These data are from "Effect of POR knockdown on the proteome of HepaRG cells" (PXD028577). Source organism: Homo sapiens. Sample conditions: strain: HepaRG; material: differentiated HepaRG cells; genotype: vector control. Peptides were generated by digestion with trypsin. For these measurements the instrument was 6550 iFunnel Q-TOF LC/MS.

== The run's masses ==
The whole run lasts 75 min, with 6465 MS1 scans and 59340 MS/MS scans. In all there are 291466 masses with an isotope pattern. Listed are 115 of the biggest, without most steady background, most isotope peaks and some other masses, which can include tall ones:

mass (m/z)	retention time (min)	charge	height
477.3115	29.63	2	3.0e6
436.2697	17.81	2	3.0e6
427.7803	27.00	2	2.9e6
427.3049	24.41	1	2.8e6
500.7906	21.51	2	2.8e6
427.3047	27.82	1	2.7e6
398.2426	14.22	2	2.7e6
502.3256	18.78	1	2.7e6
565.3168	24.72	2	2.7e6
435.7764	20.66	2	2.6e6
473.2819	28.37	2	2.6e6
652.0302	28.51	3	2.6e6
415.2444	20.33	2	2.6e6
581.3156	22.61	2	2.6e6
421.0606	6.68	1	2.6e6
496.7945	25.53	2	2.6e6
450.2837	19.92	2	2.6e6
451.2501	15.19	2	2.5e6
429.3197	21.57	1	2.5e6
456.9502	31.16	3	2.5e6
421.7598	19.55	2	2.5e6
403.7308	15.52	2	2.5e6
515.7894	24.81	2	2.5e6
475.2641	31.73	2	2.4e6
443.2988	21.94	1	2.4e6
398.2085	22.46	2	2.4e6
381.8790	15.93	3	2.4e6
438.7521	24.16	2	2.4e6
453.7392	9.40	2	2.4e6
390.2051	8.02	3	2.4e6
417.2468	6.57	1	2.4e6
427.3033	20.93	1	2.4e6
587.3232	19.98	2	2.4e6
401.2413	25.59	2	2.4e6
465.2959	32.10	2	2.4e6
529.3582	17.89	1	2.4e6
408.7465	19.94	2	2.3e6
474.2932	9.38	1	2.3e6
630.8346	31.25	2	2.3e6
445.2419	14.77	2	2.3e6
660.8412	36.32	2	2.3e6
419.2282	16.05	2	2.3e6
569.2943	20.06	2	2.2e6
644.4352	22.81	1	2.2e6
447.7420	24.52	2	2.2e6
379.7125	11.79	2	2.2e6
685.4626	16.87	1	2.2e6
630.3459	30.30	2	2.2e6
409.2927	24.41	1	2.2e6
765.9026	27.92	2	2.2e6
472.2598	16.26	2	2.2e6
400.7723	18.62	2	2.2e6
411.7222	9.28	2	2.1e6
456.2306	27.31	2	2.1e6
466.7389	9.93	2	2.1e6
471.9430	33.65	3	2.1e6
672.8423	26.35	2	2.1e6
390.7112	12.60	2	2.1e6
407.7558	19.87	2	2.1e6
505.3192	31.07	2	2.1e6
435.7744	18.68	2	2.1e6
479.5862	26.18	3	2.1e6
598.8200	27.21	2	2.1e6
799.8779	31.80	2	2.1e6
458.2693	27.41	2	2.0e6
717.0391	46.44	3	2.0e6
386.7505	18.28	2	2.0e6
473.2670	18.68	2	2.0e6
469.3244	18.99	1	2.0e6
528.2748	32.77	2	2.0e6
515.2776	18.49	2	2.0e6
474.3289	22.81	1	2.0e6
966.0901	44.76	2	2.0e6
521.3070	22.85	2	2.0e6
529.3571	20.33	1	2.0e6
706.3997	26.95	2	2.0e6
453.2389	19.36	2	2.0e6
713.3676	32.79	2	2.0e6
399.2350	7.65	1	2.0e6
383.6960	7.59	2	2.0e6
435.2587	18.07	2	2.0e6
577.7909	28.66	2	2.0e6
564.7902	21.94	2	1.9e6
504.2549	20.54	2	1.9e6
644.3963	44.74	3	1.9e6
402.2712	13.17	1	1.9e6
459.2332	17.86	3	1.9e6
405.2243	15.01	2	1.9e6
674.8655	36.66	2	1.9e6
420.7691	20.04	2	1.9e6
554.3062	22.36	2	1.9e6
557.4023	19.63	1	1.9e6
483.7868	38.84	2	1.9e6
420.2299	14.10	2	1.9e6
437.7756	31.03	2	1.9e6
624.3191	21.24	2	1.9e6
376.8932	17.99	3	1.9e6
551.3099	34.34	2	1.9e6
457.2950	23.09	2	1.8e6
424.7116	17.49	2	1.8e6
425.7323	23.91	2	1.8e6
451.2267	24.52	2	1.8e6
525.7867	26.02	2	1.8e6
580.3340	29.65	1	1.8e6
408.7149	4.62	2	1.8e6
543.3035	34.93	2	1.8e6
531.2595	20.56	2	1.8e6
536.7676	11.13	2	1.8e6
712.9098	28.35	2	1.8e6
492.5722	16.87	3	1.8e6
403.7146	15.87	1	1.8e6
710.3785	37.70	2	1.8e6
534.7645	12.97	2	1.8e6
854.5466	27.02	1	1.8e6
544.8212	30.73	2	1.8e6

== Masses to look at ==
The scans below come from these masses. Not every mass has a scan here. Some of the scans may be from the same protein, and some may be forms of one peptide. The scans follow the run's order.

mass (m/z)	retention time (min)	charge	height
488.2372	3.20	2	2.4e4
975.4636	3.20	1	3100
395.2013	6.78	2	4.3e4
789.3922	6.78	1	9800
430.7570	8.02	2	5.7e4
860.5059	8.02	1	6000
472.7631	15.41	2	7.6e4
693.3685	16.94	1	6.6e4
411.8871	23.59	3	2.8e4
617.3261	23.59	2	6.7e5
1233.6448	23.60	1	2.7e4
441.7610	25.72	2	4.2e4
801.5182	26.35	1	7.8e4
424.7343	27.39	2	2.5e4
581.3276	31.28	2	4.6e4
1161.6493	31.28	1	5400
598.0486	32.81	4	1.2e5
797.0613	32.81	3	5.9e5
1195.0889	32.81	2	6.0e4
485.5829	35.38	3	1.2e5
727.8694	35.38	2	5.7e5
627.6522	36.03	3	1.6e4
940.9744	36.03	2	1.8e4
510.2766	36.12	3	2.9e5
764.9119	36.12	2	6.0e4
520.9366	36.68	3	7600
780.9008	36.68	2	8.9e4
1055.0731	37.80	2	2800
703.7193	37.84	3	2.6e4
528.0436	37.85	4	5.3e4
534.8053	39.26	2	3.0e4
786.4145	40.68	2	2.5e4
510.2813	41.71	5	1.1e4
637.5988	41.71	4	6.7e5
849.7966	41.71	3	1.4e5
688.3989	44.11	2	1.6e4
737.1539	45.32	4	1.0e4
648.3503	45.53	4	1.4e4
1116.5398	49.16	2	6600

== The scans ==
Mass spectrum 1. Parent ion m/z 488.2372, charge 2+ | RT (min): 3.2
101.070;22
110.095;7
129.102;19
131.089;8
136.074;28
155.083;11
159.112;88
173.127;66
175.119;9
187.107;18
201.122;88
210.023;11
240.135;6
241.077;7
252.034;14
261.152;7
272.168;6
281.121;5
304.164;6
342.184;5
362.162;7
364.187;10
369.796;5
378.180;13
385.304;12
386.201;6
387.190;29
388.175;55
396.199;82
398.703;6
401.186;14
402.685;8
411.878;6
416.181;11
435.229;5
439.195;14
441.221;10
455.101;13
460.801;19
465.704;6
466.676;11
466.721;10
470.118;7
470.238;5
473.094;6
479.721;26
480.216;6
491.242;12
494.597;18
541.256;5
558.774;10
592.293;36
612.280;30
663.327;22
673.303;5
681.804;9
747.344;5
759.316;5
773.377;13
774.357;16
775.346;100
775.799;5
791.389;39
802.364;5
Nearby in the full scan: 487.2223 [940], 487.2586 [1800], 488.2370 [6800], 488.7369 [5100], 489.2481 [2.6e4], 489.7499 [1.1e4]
Peak labels:
136.074  immonium Y
173.127  a2
175.119  y1
201.122  b2
304.164  y2
364.187  b3
388.175  y6++
401.186  b7++
441.221  y3
479.721  prec-NH3++
612.280  y5
775.346  y6
Rank 1: TVYGNHER (almost certain)

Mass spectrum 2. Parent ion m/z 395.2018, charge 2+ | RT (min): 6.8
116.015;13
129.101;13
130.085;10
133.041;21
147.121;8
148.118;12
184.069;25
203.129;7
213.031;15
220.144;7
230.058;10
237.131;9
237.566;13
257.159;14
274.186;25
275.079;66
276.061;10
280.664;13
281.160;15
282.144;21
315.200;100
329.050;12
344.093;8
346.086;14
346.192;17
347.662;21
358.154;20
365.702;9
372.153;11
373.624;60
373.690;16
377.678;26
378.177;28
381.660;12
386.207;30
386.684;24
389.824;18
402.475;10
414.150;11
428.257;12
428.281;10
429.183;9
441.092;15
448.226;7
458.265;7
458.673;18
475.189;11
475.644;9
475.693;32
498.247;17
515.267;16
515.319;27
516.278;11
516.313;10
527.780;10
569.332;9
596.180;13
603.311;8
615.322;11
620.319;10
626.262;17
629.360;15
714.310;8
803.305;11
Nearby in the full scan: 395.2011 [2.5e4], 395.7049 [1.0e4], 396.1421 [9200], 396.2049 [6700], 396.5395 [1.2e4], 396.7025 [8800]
Peak labels:
129.101  y1-H2O
130.085  y1-NH3
133.041  a1
275.079  b2
315.200  y3
344.093  b3-H2O
386.684  prec-NH3++
428.281  y4
475.189  b4
515.319  y5
626.262  b6-NH3
629.360  y6
Rank 1: C(cam)NSLPAK (almost certain)

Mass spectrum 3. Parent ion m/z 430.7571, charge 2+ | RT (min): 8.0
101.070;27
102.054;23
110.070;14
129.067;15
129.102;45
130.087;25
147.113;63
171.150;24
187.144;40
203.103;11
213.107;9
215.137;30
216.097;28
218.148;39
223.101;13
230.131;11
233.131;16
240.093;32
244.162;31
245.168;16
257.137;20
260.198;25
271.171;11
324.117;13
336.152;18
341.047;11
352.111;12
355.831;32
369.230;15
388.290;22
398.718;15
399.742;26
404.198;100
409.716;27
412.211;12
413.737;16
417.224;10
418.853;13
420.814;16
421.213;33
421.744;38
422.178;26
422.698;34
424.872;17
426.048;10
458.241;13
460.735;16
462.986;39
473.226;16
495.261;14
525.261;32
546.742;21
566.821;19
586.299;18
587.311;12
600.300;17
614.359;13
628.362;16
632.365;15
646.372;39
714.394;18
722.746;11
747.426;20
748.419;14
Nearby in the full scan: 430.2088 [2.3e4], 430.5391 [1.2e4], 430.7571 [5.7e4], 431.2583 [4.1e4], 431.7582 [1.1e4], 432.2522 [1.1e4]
Peak labels:
102.054  immonium E
129.102  y1-H2O
130.087  y1-NH3
147.113  y1
187.144  a2
215.137  b2
388.290  y3
421.744  prec-H2O++
473.226  b4
586.299  b5
628.362  y5-H2O
646.372  y5
714.394  b6
747.426  y6
Rank 1: LTEELKK (highly likely)

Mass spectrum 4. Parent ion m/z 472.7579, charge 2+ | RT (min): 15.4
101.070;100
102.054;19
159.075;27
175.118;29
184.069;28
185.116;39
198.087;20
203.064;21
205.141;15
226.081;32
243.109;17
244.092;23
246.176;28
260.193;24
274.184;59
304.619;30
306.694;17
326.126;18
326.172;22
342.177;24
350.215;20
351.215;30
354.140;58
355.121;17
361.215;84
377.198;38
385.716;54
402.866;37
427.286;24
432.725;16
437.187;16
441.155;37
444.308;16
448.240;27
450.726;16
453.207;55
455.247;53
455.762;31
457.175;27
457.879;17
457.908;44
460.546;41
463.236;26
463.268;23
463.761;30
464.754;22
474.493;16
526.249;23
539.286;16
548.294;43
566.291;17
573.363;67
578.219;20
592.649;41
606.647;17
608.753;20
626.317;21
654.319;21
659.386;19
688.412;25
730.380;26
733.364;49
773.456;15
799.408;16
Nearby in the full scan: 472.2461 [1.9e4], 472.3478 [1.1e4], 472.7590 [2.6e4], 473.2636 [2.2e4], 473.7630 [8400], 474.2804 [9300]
Peak labels:
101.070  immonium Q
102.054  a1
175.118  y1
226.081  b2-H2O
244.092  b2
274.184  y2
351.215  y6++
354.140  b3-H2O
355.121  b3-NH3
361.215  y3
453.207  b4-H2O
463.761  prec-H2O++
566.291  b5-H2O
573.363  y5
Rank 1: ENQVLSVR (more likely than not)

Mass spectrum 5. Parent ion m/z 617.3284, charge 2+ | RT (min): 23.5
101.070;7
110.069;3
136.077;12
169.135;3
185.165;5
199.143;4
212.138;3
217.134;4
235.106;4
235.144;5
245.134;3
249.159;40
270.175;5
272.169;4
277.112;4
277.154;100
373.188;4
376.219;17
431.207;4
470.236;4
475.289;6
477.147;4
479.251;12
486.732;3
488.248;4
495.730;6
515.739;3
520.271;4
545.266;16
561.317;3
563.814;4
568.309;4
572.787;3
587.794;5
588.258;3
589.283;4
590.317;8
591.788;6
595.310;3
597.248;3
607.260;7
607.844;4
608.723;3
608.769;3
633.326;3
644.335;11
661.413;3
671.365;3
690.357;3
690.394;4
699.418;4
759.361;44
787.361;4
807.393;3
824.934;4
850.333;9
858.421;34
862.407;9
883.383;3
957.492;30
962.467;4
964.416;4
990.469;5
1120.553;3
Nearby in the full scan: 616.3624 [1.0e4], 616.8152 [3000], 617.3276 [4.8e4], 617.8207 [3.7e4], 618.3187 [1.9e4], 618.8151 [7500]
Peak labels:
136.077  immonium Y
199.143  int(VV)
249.159  a2
272.169  y2
277.154  b2
376.219  b3
470.236  y4-H2O
475.289  b4
479.251  y9++
488.248  y4
545.266  y5
590.317  b5
644.335  y6
671.365  b6-H2O
759.361  y7
858.421  y8
957.492  y9
962.467  b9
1120.553  y10
Rank 1: IYVVDVGSEPR (almost certain)

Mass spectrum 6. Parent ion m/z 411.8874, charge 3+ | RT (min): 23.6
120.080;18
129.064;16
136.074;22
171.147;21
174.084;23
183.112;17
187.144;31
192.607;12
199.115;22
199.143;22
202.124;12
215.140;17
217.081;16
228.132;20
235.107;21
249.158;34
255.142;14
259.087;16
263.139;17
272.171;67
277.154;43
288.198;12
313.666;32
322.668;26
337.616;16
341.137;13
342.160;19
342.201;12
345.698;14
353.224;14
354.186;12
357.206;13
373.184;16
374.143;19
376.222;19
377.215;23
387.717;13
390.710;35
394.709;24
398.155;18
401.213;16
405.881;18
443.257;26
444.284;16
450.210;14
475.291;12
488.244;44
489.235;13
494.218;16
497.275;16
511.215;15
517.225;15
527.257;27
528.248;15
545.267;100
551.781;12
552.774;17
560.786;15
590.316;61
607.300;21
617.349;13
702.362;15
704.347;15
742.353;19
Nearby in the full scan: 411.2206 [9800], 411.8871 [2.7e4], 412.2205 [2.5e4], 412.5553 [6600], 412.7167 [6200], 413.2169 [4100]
Same neutral mass as scan 5, at another charge and at about the same time. Recurring here: that scan's b2, b3, b4, b5, y2, y4 and y5.
Peak labels:
136.074  immonium Y
171.147  int(VV-CO)
199.143  int(VV)
217.081  int(SE)
249.158  a2
255.142  y2-NH3
263.139  int(YV)
272.171  y2
277.154  b2
313.666  y6-H2O++
322.668  y6++
376.222  b3
401.213  y3
405.881  prec-H2O+++
475.291  b4
488.244  y4
527.257  y5-H2O
545.267  y5
551.781  y10-H2O++
560.786  y10++
590.316  b5
Rank 1: IYVVDVGSEPR (almost certain)

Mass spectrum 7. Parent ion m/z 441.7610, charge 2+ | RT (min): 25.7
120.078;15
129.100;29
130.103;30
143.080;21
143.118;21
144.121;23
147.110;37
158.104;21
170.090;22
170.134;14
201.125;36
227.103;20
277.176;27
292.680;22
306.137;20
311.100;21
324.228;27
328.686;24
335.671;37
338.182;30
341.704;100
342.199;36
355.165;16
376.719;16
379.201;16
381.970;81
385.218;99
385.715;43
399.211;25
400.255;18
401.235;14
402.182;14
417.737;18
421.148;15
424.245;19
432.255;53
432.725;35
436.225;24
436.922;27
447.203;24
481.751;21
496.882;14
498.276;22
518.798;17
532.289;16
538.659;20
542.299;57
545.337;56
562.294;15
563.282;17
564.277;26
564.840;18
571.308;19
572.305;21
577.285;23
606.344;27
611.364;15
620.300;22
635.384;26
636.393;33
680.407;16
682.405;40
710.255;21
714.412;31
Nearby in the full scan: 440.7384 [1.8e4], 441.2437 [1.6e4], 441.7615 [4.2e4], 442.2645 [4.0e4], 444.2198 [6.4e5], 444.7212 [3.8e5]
Peak labels:
201.125  b2
338.182  b3
341.704  y5++
432.255  y3
545.337  y4
562.294  b5-H2O
682.405  y5
Rank 1: VTHIEKR (more likely than not)

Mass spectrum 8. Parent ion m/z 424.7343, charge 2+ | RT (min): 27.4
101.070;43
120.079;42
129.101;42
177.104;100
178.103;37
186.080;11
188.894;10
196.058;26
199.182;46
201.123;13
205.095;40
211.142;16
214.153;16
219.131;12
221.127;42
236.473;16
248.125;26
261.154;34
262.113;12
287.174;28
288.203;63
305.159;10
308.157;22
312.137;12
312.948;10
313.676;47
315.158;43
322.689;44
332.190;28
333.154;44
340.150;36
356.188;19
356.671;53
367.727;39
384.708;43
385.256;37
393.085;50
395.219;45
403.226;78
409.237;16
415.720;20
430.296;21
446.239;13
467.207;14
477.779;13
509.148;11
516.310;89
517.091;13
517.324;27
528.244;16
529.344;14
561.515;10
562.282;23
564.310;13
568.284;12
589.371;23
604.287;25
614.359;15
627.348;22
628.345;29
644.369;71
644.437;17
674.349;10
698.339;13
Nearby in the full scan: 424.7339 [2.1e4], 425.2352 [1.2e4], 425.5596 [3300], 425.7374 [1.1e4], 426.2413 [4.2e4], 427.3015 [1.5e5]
Peak labels:
101.070  immonium Q
120.079  immonium F
177.104  a2
205.095  b2
288.203  y2
305.159  a3
322.689  y5++
333.154  b3
403.226  y3
446.239  b4
516.310  y4
627.348  y5-NH3
644.369  y5
674.349  b6
Rank 1: GFQLDLR (almost certain)

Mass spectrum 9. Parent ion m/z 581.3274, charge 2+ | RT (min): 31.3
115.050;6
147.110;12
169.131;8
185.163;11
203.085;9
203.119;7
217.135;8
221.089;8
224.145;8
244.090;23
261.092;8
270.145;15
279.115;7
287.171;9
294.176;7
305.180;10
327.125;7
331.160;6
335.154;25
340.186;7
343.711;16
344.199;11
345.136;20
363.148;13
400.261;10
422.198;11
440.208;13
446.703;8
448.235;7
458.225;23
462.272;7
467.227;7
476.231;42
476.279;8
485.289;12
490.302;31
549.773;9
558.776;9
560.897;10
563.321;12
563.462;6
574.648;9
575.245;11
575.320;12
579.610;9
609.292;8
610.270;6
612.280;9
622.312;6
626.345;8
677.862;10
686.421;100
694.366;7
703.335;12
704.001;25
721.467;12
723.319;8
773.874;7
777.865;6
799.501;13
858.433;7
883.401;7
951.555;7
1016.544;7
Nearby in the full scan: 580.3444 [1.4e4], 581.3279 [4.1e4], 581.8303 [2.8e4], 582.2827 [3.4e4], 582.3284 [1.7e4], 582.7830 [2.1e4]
Peak labels:
147.110  y1
244.090  b3-H2O
294.176  y2
335.154  a4
343.711  y6++
345.136  b4-H2O
363.148  b4
400.261  y7++
448.235  a5
458.225  b5-H2O
476.231  b5
485.289  y9-H2O++
490.302  y4
686.421  y6
799.501  y7
Rank 1: SSSTLPVPVFK (almost certain)

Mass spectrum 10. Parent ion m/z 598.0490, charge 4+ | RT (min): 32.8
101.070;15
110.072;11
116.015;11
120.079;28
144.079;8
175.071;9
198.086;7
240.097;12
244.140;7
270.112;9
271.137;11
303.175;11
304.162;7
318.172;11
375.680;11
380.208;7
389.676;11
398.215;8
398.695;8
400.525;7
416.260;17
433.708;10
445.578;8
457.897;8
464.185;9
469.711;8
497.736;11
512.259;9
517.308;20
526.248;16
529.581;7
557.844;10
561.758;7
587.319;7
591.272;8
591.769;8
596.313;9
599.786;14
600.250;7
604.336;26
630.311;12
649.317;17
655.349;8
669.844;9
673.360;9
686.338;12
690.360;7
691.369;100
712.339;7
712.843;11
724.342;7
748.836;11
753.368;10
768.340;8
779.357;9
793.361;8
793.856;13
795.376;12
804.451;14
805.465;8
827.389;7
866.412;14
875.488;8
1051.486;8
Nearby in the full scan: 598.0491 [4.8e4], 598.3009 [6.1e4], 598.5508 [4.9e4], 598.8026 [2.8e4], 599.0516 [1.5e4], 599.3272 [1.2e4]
Peak labels:
101.070  immonium Q
110.072  immonium H
120.079  immonium F
175.071  int(SS)
271.137  int(AAQ)
303.175  y2
304.162  int(GFV)
380.208  b3-H2O
389.676  b7-NH3++
398.215  b3
416.260  y3
433.708  b8++
464.185  int(HNPD)
497.736  b9++
512.259  b4
517.308  y4
526.248  b10++
587.319  y5-NH3
591.272  b11-NH3++
591.769  b11-NH3++ isotope
596.313  y11++
599.786  b11++
604.336  y5
649.317  b12++
669.844  y12++
673.360  y6-H2O
691.369  y6
724.342  b6
748.836  b14-H2O++
753.368  y14-H2O++
793.361  b15++
793.856  b15++ isotope
795.376  b7
804.451  y7
866.412  b8
875.488  y8
1051.486  b10
Rank 1: FLHNPDAAQGFVGC(cam)ALSSTIQR (almost certain)

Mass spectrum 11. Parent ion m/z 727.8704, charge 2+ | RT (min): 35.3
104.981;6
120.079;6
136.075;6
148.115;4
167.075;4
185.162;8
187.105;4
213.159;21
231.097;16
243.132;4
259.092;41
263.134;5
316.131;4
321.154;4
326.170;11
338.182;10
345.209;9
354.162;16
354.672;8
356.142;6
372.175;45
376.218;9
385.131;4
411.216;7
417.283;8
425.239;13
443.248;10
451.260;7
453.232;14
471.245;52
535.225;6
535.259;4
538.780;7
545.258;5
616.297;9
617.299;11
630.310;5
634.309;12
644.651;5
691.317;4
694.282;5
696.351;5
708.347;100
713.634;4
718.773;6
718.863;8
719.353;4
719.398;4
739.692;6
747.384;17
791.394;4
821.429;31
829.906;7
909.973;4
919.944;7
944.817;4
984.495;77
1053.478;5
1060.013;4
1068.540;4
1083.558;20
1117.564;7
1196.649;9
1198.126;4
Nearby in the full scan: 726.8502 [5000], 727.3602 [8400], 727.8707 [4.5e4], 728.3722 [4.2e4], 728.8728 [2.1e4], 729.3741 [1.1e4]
Peak labels:
136.075  immonium Y
185.162  int(IV-CO)
213.159  int(IV)
231.097  a2
243.132  int(EI)
259.092  b2
321.154  y2-NH3
338.182  y2
354.162  b3-H2O
354.672  y5++
372.175  b3
411.216  y6++
443.248  a4
451.260  y3
453.232  b4-H2O
471.245  b4
616.297  b5-H2O
634.309  b5
691.317  y5-NH3
708.347  y5
718.863  prec-H2O++
719.353  prec-NH3++
719.398  a6
747.384  b6
821.429  y6
984.495  y7
1083.558  y8
1117.564  b9
1196.649  y9
Rank 1: EEIVYLPC(cam)IYR (almost certain)

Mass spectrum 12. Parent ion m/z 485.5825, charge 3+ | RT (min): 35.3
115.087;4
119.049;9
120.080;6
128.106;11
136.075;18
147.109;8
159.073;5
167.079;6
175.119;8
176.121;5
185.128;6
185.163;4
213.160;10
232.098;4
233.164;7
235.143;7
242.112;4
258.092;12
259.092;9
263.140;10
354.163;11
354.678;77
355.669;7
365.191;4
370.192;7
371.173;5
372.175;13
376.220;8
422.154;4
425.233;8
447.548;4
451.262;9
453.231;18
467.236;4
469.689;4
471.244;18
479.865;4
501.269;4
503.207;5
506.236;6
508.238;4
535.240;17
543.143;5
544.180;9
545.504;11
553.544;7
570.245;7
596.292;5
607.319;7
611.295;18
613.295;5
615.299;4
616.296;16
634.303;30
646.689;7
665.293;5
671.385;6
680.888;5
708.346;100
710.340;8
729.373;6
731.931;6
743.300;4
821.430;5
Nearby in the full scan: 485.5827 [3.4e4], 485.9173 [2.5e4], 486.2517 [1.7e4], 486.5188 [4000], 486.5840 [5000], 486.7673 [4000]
Same neutral mass as scan 11, at another charge and at about the same time. The peaks in common include that scan's b2, b3, b4, b5, y3, y5, y5++ and y6.
Peak labels:
136.075  immonium Y
175.119  y1
185.163  int(IV-CO)
213.160  int(IV)
235.143  int(VY-CO)
259.092  b2
263.140  int(VY)
354.163  b3-H2O
354.678  y5++
371.173  int(LPC(cam))
372.175  b3
376.220  int(IVY)
451.262  y3
453.231  b4-H2O
471.244  b4
611.295  y4
616.296  b5-H2O
634.303  b5
708.346  y5
729.373  b6-H2O
821.430  y6
Rank 1: EEIVYLPC(cam)IYR (almost certain)

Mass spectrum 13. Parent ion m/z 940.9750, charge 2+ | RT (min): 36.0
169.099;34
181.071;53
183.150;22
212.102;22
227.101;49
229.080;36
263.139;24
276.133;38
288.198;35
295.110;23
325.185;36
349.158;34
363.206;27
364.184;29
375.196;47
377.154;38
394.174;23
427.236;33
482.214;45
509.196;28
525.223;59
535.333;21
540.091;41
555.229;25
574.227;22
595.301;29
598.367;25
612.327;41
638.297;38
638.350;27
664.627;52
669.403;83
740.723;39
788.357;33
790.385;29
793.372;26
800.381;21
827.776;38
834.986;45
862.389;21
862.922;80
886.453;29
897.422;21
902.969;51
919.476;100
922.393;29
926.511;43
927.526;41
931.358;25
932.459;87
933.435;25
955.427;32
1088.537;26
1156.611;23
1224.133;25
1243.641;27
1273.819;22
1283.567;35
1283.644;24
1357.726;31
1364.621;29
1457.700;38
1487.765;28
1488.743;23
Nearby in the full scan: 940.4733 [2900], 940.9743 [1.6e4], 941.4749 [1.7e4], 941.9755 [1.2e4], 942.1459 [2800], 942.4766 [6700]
Peak labels:
181.071  b1
288.198  y2
295.110  b2
377.154  b3-NH3
525.223  b4
598.367  y5
638.297  b5
669.403  y6
788.357  b14-H2O++
926.511  y8
932.459  prec-NH3++
955.427  b8
1156.611  y10
1243.641  y11
1283.567  b11
1487.765  y13
Rank 1: (carb)-HNVMISTEWAAPNVLR (highly likely)

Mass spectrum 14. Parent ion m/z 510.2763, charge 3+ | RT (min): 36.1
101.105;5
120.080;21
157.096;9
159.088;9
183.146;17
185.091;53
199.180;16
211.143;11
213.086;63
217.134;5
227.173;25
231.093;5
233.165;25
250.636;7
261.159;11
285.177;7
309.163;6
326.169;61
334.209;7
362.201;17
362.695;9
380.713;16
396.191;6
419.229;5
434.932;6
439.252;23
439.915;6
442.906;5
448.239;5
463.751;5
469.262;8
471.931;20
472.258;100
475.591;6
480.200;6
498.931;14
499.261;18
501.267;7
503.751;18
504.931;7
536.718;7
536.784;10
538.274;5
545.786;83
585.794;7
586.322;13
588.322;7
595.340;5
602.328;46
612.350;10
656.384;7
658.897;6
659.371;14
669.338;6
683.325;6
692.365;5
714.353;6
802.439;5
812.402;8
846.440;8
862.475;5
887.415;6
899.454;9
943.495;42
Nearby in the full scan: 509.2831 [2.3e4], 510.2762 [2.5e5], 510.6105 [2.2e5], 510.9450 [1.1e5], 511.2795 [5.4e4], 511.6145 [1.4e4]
Peak labels:
120.080  immonium F
185.091  a2
199.180  int(IL-CO)
211.143  int(PI)
213.086  b2
227.173  int(IL)
233.165  int(LF-CO)
261.159  int(LF)
326.169  b3
362.201  y3
439.252  b4
471.931  y12+++
499.261  y4
536.784  y9-H2O++
545.786  y9++
586.322  b5
602.328  y10++
612.350  y5
669.338  int(PSFIHS)
846.440  y7
899.454  b8-H2O
943.495  y8
Rank 1: DPILFPSFIHSQK (almost certain)

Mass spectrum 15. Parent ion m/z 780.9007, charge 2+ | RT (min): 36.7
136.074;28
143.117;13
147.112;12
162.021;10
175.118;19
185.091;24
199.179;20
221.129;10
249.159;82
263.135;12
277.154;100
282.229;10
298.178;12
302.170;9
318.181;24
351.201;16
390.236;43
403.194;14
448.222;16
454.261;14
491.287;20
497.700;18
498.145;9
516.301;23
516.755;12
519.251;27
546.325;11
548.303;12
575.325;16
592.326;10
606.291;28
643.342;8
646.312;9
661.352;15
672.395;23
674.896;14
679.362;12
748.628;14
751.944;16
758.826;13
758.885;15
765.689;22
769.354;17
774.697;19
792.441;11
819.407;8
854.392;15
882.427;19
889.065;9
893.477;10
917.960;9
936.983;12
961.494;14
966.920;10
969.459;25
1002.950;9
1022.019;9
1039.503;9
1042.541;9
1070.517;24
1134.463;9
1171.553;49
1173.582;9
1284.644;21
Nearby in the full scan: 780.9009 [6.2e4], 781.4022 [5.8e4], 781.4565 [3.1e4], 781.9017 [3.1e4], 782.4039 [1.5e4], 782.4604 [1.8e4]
Peak labels:
136.074  immonium Y
147.112  y1
249.159  a2
277.154  b2
302.170  int(TSL)
390.236  b3
448.222  y3
491.287  b4
519.251  y4
592.326  b5
606.291  y5
661.352  b6-H2O
679.362  b6
769.354  y6
792.441  b7
882.427  y7
969.459  y8
1042.541  b9
1070.517  y9
1171.553  y10
1284.644  y11
Rank 1: LYITTSLYSAWDK (almost certain)

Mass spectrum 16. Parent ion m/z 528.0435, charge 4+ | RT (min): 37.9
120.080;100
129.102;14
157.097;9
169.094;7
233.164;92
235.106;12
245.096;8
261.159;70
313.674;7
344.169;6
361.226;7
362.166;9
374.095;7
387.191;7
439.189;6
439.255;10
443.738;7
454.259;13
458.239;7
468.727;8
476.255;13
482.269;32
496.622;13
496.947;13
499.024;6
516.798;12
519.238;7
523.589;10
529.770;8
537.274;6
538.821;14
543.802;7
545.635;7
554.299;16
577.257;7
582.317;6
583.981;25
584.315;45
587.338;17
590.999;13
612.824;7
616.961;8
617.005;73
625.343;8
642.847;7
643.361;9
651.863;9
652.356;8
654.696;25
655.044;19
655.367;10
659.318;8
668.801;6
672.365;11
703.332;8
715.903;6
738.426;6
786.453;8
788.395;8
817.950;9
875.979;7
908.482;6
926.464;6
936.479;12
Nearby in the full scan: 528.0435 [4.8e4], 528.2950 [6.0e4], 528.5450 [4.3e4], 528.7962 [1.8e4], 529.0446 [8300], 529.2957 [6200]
Peak labels:
120.080  immonium F
233.164  a2
261.159  b2
482.269  y9++
496.622  y14+++
537.274  y4-NH3
538.821  y10++
545.635  y15+++
554.299  y4
583.981  y16+++
584.315  y16+++ isotope
587.338  y11++
617.005  y17+++
625.343  y5
642.847  y12-H2O++
643.361  y12-NH3++
651.863  y12++
654.696  y18+++
715.903  y13++
738.426  y6
817.950  y15++
908.482  a8
936.479  b8
Rank 1: FLVDFGKEPLGPALAHELR (almost certain)

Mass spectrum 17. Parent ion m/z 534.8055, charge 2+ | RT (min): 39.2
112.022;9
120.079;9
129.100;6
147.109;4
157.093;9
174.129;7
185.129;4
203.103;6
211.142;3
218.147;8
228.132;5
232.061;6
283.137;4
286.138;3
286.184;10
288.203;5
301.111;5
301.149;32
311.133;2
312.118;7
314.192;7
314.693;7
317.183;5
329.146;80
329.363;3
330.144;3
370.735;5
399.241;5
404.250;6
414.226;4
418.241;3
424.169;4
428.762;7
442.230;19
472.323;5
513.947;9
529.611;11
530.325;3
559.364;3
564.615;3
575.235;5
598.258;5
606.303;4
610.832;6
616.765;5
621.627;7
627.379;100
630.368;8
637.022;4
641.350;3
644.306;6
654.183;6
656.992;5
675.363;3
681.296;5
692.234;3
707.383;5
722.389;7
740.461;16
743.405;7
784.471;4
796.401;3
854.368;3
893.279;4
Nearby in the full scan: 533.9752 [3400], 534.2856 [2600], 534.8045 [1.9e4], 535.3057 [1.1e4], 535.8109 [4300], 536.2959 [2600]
Peak labels:
211.142  int(IP)
288.203  y2
301.149  a3
311.133  b3-H2O
314.192  y5++
329.146  b3
370.735  y6++
399.241  y3-H2O
442.230  b4
530.325  y4
627.379  y5
740.461  y6
Rank 1: (carb)-DGLIPLEIR (more likely than not)

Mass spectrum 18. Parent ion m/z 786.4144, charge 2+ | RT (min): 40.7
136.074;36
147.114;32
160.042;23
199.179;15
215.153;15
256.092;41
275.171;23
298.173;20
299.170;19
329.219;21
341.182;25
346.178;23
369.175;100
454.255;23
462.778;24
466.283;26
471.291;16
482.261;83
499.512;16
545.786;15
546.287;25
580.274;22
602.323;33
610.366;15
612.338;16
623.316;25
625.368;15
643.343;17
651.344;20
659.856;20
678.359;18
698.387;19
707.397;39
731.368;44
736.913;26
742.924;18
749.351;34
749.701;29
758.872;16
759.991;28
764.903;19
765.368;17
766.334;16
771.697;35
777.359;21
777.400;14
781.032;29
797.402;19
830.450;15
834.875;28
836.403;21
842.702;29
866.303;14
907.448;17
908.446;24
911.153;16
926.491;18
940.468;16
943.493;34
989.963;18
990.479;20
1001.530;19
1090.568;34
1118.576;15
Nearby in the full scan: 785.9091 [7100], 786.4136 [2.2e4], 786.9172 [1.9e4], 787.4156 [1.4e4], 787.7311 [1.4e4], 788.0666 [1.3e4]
Compared with scan 14, this peptide measures about 43.01 Da heavier. The peaks in common include scan 14's y5, y8, y9++ and y10++. Moved by the same mass: that scan's b2 to 256.092, b3 to 369.175, b4 to 482.261.
Peak labels:
147.114  y1
256.092  b2
275.171  y2
341.182  a3
369.175  b3
482.261  b4
545.786  y9++
602.323  y10++
612.338  y5
698.387  y12-H2O++
707.397  y12++
777.400  prec-H2O++
943.493  y8
1090.568  y9
Rank 1: (carb)-DPILFPSFIHSQK (highly likely)

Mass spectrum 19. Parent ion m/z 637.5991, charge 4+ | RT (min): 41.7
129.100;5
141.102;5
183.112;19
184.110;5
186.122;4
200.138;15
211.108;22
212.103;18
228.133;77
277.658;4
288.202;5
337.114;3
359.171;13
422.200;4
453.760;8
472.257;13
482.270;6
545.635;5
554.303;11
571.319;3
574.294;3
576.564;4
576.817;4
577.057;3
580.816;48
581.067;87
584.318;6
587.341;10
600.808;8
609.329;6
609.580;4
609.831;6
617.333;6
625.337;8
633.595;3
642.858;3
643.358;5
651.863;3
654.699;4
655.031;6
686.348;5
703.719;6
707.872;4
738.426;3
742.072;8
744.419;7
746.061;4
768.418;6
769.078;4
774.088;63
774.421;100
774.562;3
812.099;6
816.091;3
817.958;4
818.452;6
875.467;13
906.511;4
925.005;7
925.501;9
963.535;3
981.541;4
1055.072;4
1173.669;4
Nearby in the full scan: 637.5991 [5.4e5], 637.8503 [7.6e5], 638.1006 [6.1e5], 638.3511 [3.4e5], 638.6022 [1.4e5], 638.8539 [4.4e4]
Relative to scan 16, this peptide measures about 438.22 Da heavier. Shared peaks include scan 16's y5, y6, y9++, y11++, y12++, y15++, y15+++ and y18+++.
Peak labels:
186.122  int(GK)
200.138  a2
211.108  b2-NH3
212.103  int(NP)
228.133  b2
277.658  y4++
288.202  y2
359.171  int(PNF)
422.200  b4-NH3
453.760  y8++
472.257  int(PNFL)
482.270  y9++
545.635  y15+++
554.303  y4
571.319  int(PNFLV)
580.816  y21++++
581.067  y21++++ isotope
587.341  y11++
609.329  y22++++
609.580  y22++++ isotope
609.831  y22++++ 2nd isotope
625.337  y5
642.858  y12-H2O++
643.358  y12-NH3++
651.863  y12++
654.699  y18+++
655.031  y18+++ isotope
686.348  int(PNFLVD)
703.719  y19+++
738.426  y6
744.419  y14++
774.088  y21+++
774.421  y21+++ isotope
812.099  y22+++
817.958  y15++
875.467  y16++
906.511  y8
925.005  y17++
925.501  y17++ isotope
963.535  y9
981.541  y18++
1055.072  y19++
1173.669  y11
Rank 1: LNPNFLVDFGKEPLGPALAHELR (almost certain)

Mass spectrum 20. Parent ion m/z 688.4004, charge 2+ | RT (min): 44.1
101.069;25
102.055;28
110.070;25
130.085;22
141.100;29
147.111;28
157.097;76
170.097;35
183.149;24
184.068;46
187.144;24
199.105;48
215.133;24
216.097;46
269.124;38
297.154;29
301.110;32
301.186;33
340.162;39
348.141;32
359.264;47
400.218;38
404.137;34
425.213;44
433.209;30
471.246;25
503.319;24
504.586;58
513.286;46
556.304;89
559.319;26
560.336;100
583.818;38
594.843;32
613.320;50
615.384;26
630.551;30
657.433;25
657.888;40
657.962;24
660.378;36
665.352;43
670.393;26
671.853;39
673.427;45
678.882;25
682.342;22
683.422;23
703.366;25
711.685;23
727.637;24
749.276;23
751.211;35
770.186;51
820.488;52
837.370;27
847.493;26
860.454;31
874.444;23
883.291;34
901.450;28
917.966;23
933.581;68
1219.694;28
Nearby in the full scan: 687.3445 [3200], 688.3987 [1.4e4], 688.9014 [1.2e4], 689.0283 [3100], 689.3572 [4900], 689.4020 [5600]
Peak labels:
101.069  immonium Q
130.085  y1-NH3
147.111  y1
157.097  b1
297.154  b3-H2O
359.264  y3
400.218  int(TGQL)
425.213  b4-H2O
503.319  y5
556.304  b5
560.336  y6
673.427  y7
703.366  b6
820.488  y8
933.581  y9
1219.694  y12
Rank 1: (carb)-LTGQLFLGGSIVK (highly likely)

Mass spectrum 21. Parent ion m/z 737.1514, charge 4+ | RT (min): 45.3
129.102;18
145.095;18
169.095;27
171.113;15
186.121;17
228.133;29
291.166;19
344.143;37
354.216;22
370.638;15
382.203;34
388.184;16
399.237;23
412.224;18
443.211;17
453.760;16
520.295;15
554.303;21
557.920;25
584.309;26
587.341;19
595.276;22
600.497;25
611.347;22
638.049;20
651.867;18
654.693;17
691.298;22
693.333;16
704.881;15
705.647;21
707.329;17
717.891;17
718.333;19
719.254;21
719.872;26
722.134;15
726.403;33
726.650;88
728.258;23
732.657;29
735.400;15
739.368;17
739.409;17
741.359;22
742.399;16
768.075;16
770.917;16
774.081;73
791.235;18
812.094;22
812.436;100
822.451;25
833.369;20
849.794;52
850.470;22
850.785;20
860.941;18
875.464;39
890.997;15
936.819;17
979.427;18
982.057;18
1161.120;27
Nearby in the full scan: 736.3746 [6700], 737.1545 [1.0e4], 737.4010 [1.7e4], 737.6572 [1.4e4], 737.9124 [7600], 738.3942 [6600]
Peak labels:
228.133  b3
382.203  b4-NH3
399.237  b4
453.760  y8++
554.303  y4
587.341  y11++
651.867  y12++
654.693  y18+++
732.657  prec-H2O++++
774.081  y21+++
812.094  y22+++
822.451  b15++
849.794  y23+++
875.464  y16++
1161.120  b22++
Rank 1: GGLK(carb)LNPNFLVDFGKEPLGPALAHELR (about even)

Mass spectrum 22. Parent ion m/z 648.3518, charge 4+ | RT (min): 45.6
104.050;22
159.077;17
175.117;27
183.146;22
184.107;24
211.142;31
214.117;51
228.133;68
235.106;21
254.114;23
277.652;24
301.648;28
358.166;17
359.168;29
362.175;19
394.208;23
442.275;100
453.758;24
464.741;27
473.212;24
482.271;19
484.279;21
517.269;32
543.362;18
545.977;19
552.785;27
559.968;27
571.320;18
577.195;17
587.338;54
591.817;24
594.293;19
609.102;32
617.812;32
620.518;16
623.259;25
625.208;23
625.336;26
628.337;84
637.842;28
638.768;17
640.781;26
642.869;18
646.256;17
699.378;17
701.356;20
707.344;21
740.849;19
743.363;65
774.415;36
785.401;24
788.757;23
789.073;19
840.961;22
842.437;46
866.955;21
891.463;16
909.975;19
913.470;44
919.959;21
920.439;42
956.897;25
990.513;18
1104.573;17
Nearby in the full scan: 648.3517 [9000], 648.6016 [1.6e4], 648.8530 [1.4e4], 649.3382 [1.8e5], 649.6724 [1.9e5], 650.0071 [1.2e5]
Peak labels:
175.117  y1
228.133  b2
277.652  y4++
358.166  int(GK(carb)E)
359.168  int(PNF)
453.758  y8++
473.212  int(NPNF)
482.271  y9++
559.968  y15+++
571.320  int(PNFLV)
587.338  y11++
625.336  y5
699.378  b6
891.463  b16++
913.470  b8
Rank 1: LNPNFLVDFGK(carb)EPLGPALAHELR (less likely)

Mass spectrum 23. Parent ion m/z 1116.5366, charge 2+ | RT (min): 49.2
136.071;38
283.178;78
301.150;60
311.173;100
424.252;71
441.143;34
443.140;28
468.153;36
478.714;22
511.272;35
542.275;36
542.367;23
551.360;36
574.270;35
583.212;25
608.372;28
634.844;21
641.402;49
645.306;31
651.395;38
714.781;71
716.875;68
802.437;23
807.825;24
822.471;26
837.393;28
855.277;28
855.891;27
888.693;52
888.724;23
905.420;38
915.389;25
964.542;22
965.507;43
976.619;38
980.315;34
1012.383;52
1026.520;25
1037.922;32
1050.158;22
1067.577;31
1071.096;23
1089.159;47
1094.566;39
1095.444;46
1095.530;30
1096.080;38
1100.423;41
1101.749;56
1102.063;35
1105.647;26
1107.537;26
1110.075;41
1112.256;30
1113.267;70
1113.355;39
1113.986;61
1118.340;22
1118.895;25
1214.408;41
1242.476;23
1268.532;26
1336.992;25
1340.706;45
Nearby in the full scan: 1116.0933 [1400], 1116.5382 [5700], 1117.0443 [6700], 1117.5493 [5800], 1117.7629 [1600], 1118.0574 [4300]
Peak labels:
283.178  a3
311.173  b3
424.252  b4
574.270  y4
645.306  y5
964.542  b9
1107.537  prec-H2O++
1268.532  y10
Rank 1: (carb)-GPLLVQDVVFTDEMAHFDR (less likely)

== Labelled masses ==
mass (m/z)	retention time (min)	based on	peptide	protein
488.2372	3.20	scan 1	TVYGNHER	ACSS2
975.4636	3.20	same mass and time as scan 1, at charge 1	TVYGNHER	ACSS2
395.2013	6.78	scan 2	C(cam)NSLPAK	VPS29
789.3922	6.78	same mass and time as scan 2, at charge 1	C(cam)NSLPAK	VPS29
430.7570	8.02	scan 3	LTEELKK	ACSS2 (or a close relative)
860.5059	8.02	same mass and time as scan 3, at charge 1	LTEELKK	ACSS2 (or a close relative)
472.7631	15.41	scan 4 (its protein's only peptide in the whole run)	ENQVLSVR (uncertain)	BST2, if the peptide is right (rests on one peptide)
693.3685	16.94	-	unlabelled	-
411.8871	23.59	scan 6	IYVVDVGSEPR	SELENBP1
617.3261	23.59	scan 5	IYVVDVGSEPR	SELENBP1
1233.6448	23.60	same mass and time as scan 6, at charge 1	IYVVDVGSEPR	SELENBP1
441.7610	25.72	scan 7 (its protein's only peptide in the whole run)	VTHIEKR (uncertain)	RELL2, if the peptide is right (rests on one peptide)
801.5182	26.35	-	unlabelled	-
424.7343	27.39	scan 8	GFQLDLR	FBN1
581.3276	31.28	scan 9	SSSTLPVPVFK	CXCL13
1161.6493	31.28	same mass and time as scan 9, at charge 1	SSSTLPVPVFK	CXCL13
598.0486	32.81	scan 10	FLHNPDAAQGFVGC(cam)ALSSTIQR	SELENBP1
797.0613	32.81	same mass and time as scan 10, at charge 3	FLHNPDAAQGFVGC(cam)ALSSTIQR	SELENBP1
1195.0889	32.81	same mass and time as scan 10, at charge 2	FLHNPDAAQGFVGC(cam)ALSSTIQR	SELENBP1
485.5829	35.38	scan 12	EEIVYLPC(cam)IYR	SELENBP1
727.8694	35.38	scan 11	EEIVYLPC(cam)IYR	SELENBP1
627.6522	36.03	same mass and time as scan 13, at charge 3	(carb)-HNVMISTEWAAPNVLR	SELENBP1
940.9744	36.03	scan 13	(carb)-HNVMISTEWAAPNVLR	SELENBP1
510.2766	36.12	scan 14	DPILFPSFIHSQK	CAT
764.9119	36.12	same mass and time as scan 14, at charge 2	DPILFPSFIHSQK	CAT
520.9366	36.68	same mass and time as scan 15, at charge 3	LYITTSLYSAWDK	SELENBP1
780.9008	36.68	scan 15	LYITTSLYSAWDK	SELENBP1
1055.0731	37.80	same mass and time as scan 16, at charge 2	FLVDFGKEPLGPALAHELR	SELENBP1
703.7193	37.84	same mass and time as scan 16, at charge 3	FLVDFGKEPLGPALAHELR	SELENBP1
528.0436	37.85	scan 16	FLVDFGKEPLGPALAHELR	SELENBP1
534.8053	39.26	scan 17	(carb)-DGLIPLEIR (uncertain)	SELENBP1, if the peptide is right
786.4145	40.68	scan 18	(carb)-DPILFPSFIHSQK	CAT
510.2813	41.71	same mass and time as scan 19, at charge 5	LNPNFLVDFGKEPLGPALAHELR	SELENBP1
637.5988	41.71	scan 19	LNPNFLVDFGKEPLGPALAHELR	SELENBP1
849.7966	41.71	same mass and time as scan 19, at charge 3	LNPNFLVDFGKEPLGPALAHELR	SELENBP1
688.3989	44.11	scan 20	(carb)-LTGQLFLGGSIVK	SELENBP1
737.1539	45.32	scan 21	GGLK(carb)LNPNFLVDFGKEPLGPALAHELR (only a guess)	SELENBP1, if the peptide is right
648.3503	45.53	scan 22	LNPNFLVDFGK(carb)EPLGPALAHELR (only a guess)	SELENBP1, if the peptide is right
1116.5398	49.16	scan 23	(carb)-GPLLVQDVVFTDEMAHFDR (only a guess)	CAT, if the peptide is right

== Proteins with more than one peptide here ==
- Scans 1 and 3: 2 peptides of Acetyl-coenzyme A synthetase, cytoplasmic (ACSS2, Q9NR19). These scans cover residues 528-535 and 627-633 of its 701 residues. 1 of the peptides could also come from a close relative.
- Scans 5, 6, 10, 11, 12, 13, 15, 16, 19 and 20: 8 peptides of Methanethiol oxidase (SELENBP1, Q13228). These scans cover residues 24-34, 104-114, 196-211, 255-276, 345-357, 399-411 and 438-460 of its 472 residues. Scans 17, 21 and 22 may belong here too.